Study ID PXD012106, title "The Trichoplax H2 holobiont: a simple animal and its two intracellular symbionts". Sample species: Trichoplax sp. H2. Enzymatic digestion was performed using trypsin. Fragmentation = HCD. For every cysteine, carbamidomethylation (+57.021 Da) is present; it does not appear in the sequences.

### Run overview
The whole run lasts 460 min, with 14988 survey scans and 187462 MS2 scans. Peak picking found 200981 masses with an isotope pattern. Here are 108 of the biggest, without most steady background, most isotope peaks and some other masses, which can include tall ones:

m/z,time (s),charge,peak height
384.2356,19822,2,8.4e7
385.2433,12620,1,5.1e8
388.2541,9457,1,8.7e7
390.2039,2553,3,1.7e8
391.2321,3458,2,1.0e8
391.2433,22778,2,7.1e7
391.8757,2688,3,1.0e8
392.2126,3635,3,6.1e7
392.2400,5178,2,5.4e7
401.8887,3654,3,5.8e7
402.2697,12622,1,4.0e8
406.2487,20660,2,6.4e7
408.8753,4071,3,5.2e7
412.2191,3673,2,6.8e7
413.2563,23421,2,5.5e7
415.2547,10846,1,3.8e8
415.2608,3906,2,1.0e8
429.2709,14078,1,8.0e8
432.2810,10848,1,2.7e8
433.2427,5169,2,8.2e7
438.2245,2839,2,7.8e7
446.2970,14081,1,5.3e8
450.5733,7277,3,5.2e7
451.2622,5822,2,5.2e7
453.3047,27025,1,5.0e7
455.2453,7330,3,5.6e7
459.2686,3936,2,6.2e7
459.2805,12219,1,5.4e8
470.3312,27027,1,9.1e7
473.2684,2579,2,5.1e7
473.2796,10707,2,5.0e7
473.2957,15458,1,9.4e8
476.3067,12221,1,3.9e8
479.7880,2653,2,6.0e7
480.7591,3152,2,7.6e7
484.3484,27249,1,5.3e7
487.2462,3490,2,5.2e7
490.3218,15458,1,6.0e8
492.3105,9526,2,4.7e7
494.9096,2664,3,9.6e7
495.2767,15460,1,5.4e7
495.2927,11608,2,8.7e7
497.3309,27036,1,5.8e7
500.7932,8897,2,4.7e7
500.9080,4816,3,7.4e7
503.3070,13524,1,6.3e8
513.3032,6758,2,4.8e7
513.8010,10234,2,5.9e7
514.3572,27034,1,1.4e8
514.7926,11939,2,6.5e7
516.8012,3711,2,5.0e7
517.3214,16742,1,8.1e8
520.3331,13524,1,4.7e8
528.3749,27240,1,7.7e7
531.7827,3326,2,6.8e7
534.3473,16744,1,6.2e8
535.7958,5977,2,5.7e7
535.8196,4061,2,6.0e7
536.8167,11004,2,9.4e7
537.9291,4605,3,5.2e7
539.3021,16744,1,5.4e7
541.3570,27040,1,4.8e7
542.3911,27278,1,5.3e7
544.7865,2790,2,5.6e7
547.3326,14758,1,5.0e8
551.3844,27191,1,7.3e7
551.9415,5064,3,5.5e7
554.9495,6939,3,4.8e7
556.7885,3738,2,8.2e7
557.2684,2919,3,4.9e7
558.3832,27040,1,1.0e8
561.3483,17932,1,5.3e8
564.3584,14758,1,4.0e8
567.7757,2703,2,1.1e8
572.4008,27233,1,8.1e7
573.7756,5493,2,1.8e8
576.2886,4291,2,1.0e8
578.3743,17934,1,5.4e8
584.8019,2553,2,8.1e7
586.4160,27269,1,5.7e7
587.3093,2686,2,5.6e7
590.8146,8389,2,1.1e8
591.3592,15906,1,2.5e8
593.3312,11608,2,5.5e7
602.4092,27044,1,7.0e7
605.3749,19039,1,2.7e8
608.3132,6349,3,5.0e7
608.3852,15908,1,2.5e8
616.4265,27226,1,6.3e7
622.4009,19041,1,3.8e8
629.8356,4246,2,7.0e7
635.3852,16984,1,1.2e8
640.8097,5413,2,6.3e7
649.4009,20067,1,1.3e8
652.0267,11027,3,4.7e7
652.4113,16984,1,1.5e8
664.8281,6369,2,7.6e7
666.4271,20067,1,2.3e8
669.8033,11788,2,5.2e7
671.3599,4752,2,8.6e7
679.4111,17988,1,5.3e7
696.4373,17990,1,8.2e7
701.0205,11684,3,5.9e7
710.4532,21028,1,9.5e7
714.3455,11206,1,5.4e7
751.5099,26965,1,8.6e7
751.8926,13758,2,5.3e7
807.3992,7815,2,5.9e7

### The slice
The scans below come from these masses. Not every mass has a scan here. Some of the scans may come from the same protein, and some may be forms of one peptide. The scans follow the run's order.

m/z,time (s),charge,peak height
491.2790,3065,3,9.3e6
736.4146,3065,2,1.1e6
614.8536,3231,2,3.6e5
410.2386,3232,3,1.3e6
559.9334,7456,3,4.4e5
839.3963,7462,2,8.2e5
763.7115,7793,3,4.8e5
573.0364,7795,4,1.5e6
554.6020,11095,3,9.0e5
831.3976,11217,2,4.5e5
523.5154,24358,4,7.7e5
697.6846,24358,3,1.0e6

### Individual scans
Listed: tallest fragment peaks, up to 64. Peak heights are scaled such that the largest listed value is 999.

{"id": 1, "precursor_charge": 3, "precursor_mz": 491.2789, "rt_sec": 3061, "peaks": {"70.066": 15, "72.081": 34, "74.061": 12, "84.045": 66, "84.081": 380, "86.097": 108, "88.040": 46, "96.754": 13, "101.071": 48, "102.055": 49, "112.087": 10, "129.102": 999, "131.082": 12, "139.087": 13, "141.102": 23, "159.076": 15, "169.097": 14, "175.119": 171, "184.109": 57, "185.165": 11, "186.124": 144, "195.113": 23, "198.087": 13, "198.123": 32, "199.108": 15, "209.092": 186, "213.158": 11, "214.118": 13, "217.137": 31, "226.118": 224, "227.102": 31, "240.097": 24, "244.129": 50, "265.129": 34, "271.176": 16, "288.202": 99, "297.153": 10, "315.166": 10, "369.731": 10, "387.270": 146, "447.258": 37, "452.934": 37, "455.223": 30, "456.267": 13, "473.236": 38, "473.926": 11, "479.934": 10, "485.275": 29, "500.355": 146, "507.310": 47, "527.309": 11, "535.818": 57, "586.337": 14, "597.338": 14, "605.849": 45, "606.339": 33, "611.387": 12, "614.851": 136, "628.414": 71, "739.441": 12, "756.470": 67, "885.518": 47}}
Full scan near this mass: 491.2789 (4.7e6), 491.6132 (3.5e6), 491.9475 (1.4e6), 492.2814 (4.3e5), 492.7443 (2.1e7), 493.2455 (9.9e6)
Best match: DKGTGKEQQIVIR (confidence 0.98)
Assigned peaks:
175.119 → y1
288.202 → y2
387.270 → y3
500.355 → y4
628.414 → y5
756.470 → y6
885.518 → y7
507.310 → y8²⁺
535.818 → y9²⁺
586.337 → y10²⁺
614.851 → y11²⁺
452.934 → y12³⁺
244.129 → b2
271.176 → y2-NH3
611.387 → y5-NH3
739.441 → y6-NH3
527.309 → y9-NH3²⁺
605.849 → y11-H2O²⁺
606.339 → y11-NH3²⁺
226.118 → b2-H2O
227.102 → b2-NH3
88.040 → a1
485.275 → prec-H2O³⁺
297.153 → int(GKE-H2O)
315.166 → int(GKE)
72.081 → imm V
74.061 → imm T
84.045 → imm E-H2O
84.081 → imm K-NH3
86.097 → imm L/I
101.071 → imm Q
102.055 → imm E
112.087 → imm R-NH3

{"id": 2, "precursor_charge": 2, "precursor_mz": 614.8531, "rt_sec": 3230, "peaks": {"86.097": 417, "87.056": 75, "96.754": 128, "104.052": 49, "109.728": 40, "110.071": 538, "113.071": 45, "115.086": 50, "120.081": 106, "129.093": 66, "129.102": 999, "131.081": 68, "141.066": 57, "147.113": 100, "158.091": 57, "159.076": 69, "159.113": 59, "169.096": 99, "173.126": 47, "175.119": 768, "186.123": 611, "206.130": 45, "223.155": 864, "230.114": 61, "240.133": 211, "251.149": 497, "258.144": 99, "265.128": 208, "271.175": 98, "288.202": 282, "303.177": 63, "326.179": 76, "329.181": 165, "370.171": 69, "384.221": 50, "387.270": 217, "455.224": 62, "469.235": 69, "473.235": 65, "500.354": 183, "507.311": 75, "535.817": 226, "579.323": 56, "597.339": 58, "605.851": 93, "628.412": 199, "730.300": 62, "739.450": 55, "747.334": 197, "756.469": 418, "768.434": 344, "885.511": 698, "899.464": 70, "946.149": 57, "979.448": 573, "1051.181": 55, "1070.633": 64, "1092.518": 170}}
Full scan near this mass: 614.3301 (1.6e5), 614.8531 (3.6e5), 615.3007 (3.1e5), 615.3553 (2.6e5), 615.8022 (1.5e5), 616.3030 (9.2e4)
Against scan 1, the neutral mass is about 243.12 Da lighter. Shared peaks include scan 1's y2, y3, y4, y5, y6, y7, y8²⁺ and y9²⁺.
Best match: GTGKEQQIVIR (confidence 0.99)
Assigned peaks:
175.119 → y1
288.202 → y2
387.270 → y3
500.354 → y4
628.412 → y5
756.469 → y6
885.511 → y7
507.311 → y8²⁺
1070.633 → y9
535.817 → y9²⁺
159.076 → b2
473.235 → b5
158.091 → y1-NH3
271.175 → y2-NH3
739.450 → y6-NH3
141.066 → b2-H2O
326.179 → b4-H2O
455.224 → b5-H2O
131.081 → a2
605.851 → prec-H2O²⁺
86.097 → imm L/I

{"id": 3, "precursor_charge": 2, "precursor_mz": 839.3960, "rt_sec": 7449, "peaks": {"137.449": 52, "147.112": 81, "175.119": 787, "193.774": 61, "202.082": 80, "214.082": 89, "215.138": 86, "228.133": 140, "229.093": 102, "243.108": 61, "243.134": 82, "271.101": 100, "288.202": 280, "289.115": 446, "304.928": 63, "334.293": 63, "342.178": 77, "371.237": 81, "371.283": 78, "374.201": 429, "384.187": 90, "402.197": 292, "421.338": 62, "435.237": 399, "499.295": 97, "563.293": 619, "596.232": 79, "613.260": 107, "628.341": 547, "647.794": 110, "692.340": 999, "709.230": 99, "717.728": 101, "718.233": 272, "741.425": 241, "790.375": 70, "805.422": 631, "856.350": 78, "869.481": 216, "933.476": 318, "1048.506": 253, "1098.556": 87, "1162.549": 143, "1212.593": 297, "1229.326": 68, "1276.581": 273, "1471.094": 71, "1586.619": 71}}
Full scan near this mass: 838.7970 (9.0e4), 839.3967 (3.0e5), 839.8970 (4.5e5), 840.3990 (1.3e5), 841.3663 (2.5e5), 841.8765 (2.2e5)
Best match: SSGGLNNDQIEQM[+15.9949]IR (confidence 0.99)
Assigned peaks:
175.119 → y1
288.202 → y2
435.237 → y3
563.293 → y4
692.340 → y5
805.422 → y6
933.476 → y7
1048.506 → y8
1162.549 → y9
1276.581 → y10
289.115 → b4
402.197 → b5
371.237 → y3-CH4SO
499.295 → y4-CH4SO
628.341 → y5-CH4SO
741.425 → y6-CH4SO
869.481 → y7-CH4SO
1098.556 → y9-CH4SO
1212.593 → y10-CH4SO
214.082 → b3-H2O
271.101 → b4-H2O
384.187 → b5-H2O
613.260 → b7-NH3
374.201 → a5
202.082 → int(SGG)
215.138 → int(IE-CO)
228.133 → int(LN)
229.093 → int(NN)
243.134 → int(IE)
342.178 → int(LNN)

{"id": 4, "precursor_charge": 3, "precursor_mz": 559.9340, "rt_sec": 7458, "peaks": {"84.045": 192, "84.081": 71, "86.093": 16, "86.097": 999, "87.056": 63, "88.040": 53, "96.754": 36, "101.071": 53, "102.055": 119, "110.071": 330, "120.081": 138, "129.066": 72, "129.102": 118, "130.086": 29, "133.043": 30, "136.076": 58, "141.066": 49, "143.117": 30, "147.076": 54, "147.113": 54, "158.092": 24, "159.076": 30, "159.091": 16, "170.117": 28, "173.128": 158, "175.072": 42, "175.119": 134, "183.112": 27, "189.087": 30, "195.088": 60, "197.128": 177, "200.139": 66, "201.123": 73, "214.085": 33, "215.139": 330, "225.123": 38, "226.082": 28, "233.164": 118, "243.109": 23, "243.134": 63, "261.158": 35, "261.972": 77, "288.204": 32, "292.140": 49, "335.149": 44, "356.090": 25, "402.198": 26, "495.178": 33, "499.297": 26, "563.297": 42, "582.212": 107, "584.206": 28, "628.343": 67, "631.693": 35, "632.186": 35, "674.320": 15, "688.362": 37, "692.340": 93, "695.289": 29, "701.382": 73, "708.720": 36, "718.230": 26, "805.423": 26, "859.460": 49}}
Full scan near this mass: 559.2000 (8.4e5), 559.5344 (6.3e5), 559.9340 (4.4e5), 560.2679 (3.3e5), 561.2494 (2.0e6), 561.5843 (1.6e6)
The same neutral mass as scan 3, in a different charge state and at about the same time. Shared peaks include that scan's b5, y1, y2, y4, y5 and y6.
Best match: SSGGLNNDQIEQM[+15.9949]IR (confidence 0.99)
Assigned peaks:
175.119 → y1
288.204 → y2
563.297 → y4
692.340 → y5
805.423 → y6
175.072 → b2
402.198 → b5
158.092 → y1-NH3
499.297 → y4-CH4SO
628.343 → y5-CH4SO
214.085 → b3-H2O
147.076 → a2
84.045 → imm E-H2O
86.097 → imm L/I
87.056 → imm N
88.040 → imm D
101.071 → imm Q
102.055 → imm E

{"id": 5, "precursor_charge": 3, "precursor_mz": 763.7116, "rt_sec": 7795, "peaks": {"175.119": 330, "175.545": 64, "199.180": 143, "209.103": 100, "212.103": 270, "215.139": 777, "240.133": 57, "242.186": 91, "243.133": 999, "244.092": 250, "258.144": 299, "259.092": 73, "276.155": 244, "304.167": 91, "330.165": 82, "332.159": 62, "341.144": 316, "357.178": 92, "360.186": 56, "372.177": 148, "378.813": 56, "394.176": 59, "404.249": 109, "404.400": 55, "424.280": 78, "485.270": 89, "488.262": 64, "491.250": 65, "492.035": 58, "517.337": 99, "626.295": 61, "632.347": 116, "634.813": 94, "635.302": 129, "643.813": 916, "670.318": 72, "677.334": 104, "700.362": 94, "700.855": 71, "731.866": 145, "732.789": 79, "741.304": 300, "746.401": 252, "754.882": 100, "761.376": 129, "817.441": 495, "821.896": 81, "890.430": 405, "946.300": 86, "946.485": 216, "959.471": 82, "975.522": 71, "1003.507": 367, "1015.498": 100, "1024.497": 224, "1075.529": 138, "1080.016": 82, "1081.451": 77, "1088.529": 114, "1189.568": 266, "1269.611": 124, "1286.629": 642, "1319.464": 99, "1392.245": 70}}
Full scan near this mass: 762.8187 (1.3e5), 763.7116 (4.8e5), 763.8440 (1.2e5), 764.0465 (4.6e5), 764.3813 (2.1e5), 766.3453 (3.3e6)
Best match: IEEFKDQLPNEEANDLKEK (confidence 0.99)
Assigned peaks:
276.155 → y2
404.249 → y3
517.337 → y4
746.401 → y6
817.441 → y7
946.485 → y8
1075.529 → y9
1189.568 → y10
1286.629 → y11
643.813 → y11²⁺
700.362 → y12²⁺
821.896 → y14²⁺
959.471 → y16²⁺
1088.529 → y18²⁺
243.133 → b2
372.177 → b3
890.430 → b7
1003.507 → b8
258.144 → y2-H2O
1269.611 → y11-NH3
634.813 → y11-H2O²⁺
635.302 → y11-NH3²⁺
1015.498 → y17-NH3²⁺
1080.016 → y18-NH3²⁺
215.139 → a2
212.103 → int(PN)
242.186 → int(LK)
244.092 → int(DQ)
259.092 → int(EE)
341.144 → int(PNE)
357.178 → int(DQL)
485.270 → int(KDQL)

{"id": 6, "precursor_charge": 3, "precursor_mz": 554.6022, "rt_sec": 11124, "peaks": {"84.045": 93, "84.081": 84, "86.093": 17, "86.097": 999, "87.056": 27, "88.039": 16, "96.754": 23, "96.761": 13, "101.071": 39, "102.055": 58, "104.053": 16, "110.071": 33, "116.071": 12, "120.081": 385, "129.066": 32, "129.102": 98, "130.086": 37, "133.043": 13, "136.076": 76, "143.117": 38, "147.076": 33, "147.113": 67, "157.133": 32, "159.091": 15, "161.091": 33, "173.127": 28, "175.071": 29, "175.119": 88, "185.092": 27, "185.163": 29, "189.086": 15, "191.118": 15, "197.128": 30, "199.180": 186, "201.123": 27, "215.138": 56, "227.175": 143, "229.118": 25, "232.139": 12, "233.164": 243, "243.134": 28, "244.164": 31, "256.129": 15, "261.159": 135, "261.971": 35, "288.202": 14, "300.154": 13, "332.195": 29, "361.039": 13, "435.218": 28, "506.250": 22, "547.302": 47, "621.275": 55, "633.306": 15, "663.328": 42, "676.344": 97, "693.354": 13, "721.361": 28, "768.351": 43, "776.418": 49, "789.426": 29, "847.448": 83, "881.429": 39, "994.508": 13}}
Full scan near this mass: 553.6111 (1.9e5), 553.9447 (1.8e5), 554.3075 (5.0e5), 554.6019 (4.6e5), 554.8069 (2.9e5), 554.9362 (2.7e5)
Compared with scan 3, the neutral mass is about 15.99 Da lighter. Recurring here: scan 3's y1 and y2. Moved by the same mass: that scan's y4 to 547.302, y5 to 676.344, y6 to 789.426.
Best match: SSGGLNNDQIEQMIR (confidence 0.90)
Assigned peaks:
175.119 → y1
288.202 → y2
547.302 → y4
676.344 → y5
789.426 → y6
175.071 → b2
147.076 → a2
84.045 → imm E-H2O
86.097 → imm L/I
87.056 → imm N
88.039 → imm D
101.071 → imm Q
102.055 → imm E
104.053 → imm M
Looks chimeric with: IFAIDINSSK [z=2] - y1 147.113, b2 261.159, b3 332.195, y4 435.218, y6 663.328, y7 776.418, y8 847.448

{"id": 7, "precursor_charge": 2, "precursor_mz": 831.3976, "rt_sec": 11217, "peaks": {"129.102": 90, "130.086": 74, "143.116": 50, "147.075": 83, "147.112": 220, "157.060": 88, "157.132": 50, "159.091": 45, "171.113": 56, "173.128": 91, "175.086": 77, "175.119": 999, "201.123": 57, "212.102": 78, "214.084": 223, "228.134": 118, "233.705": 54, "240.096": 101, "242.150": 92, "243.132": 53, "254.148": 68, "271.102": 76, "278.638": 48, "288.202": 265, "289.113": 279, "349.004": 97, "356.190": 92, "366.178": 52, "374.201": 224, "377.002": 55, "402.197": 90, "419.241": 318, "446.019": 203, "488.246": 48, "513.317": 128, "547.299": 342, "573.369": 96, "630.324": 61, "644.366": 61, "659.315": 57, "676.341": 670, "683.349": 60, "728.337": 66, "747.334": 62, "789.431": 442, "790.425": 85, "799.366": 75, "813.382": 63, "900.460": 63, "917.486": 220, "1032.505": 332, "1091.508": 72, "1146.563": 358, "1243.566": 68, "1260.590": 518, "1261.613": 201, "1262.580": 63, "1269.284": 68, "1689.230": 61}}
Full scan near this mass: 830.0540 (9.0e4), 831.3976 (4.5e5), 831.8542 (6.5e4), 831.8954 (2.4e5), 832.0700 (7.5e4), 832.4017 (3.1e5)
Same neutral mass as scan 6, in a different charge state, but 2 min later. Recurring here: that scan's y1, y2, y4, y5 and y6.
Best match: SSGGLNNDQIEQMIR (confidence 0.99)
Assigned peaks:
175.119 → y1
288.202 → y2
419.241 → y3
547.299 → y4
676.341 → y5
789.431 → y6
917.486 → y7
1032.505 → y8
1146.563 → y9
1260.590 → y10
289.113 → b4
402.197 → b5
1243.566 → b12
659.315 → y5-NH3
900.460 → y7-NH3
157.060 → b2-H2O
214.084 → b3-H2O
271.102 → b4-H2O
147.075 → a2
374.201 → a5
143.116 → int(GL-CO)
171.113 → int(GL)
228.134 → int(LN)
242.150 → int(QI)
243.132 → int(IE)

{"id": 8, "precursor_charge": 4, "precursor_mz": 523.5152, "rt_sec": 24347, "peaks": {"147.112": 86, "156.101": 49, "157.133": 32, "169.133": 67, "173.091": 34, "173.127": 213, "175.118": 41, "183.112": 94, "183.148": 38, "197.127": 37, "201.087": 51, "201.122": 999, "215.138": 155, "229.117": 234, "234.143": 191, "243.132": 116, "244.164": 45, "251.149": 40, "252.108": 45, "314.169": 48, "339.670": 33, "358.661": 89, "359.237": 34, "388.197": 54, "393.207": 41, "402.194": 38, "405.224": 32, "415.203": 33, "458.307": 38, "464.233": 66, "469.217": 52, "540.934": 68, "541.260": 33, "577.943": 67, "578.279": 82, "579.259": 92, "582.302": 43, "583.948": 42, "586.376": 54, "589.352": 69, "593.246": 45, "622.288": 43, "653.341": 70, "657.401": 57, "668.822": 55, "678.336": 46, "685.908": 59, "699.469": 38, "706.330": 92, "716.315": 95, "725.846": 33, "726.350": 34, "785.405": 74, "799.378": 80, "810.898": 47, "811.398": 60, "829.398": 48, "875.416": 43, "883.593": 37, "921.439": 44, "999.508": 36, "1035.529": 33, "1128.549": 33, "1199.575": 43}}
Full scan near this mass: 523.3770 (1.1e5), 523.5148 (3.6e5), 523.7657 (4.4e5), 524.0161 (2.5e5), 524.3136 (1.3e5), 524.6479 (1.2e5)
Best match: DLIEAVNHAEGILHDTESK (confidence 0.99)
Assigned peaks:
147.112 → y1
234.143 → y2
464.233 → y4
579.259 → y5
716.315 → y6
358.661 → y6²⁺
829.398 → y7
415.203 → y7²⁺
999.508 → y9
1128.549 → y10
1199.575 → y11
668.822 → y12²⁺
725.846 → y13²⁺
810.898 → y15²⁺
540.934 → y15³⁺
875.416 → y16²⁺
583.948 → y16³⁺
229.117 → b2
173.091 → y3-H2O²⁺
201.122 → a2
201.087 → int(EA)
215.138 → int(IE-CO)
243.132 → int(IE)
251.149 → int(LH)
252.108 → int(NH)
314.169 → int(IEA)
726.350 → y13²⁺ isotope
811.398 → y15²⁺ isotope

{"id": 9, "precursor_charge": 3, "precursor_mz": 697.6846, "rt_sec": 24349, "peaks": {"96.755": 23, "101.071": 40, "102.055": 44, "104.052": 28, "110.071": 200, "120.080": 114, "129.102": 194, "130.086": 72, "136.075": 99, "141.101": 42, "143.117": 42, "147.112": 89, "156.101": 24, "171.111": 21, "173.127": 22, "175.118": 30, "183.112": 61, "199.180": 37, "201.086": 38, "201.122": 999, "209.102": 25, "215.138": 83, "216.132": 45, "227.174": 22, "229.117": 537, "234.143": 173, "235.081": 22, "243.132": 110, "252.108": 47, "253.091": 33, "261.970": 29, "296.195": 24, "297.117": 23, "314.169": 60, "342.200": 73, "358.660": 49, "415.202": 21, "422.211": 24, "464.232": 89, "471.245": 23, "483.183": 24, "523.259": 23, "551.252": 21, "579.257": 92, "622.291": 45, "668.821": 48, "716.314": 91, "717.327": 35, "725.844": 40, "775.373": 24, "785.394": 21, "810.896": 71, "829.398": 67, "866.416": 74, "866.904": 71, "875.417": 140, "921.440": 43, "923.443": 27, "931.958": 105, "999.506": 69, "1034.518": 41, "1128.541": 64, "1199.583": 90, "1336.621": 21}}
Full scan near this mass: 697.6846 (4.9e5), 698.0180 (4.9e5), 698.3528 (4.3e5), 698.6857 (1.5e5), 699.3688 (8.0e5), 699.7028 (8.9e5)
The same neutral mass as scan 8, in a different charge state and at about the same time. The peaks in common include that scan's y7²⁺, y9, y10, y11, y12²⁺, y13²⁺, y15²⁺ and y16²⁺.
Best match: DLIEAVNHAEGILHDTESK (confidence 0.99)
Assigned peaks:
147.112 → y1
234.143 → y2
464.232 → y4
579.257 → y5
716.314 → y6
358.660 → y6²⁺
829.398 → y7
415.202 → y7²⁺
999.506 → y9
1128.541 → y10
1199.583 → y11
668.821 → y12²⁺
725.844 → y13²⁺
775.373 → y14²⁺
810.896 → y15²⁺
875.417 → y16²⁺
931.958 → y17²⁺
229.117 → b2
342.200 → b3
471.245 → b4
129.102 → y1-H2O
130.086 → y1-NH3
216.132 → y2-H2O
717.327 → y13-NH3²⁺
866.416 → y16-H2O²⁺
866.904 → y16-NH3²⁺
923.443 → y17-NH3²⁺
201.122 → a2
143.117 → int(AV-CO)
171.111 → int(AV)
199.180 → int(LI-CO)
201.086 → int(EA)
209.102 → int(HA)
215.138 → int(IE-CO)
227.174 → int(LI)
243.132 → int(IE)
252.108 → int(NH)
253.091 → int(HD)
314.169 → int(IEA)
422.211 → int(AVNH)
483.183 → int(HDTE)
102.055 → imm E
110.071 → imm H

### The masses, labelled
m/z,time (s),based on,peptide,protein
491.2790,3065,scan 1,DKGTGKEQQIVIR,Uncharacterized protein (B3SBY2)
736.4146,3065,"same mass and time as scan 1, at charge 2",DKGTGKEQQIVIR,Uncharacterized protein (B3SBY2)
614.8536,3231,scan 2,GTGKEQQIVIR,Uncharacterized protein (B3SBY2)
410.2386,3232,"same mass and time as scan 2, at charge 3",GTGKEQQIVIR,Uncharacterized protein (B3SBY2)
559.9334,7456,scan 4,SSGGLNNDQIEQM[+15.9949]IR,Uncharacterized protein (B3SBY2)
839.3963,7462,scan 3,SSGGLNNDQIEQM[+15.9949]IR,Uncharacterized protein (B3SBY2)
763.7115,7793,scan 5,IEEFKDQLPNEEANDLKEK,Uncharacterized protein (B3SBY2)
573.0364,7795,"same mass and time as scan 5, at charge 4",IEEFKDQLPNEEANDLKEK,Uncharacterized protein (B3SBY2)
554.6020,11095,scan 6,SSGGLNNDQIEQMIR,Uncharacterized protein (B3SBY2)
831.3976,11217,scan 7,SSGGLNNDQIEQMIR,Uncharacterized protein (B3SBY2)
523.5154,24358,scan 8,DLIEAVNHAEGILHDTESK,Uncharacterized protein (B3SBY2)
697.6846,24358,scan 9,DLIEAVNHAEGILHDTESK,Uncharacterized protein (B3SBY2)

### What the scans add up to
- Scans 1, 2, 3, 4, 5, 6, 7, 8 and 9: 5 peptides of Uncharacterized protein (TRIADDRAFT_64372, B3SBY2, Trichoplax adhaerens). These scans cover residues 464-491 and 505-542 of its 603 residues.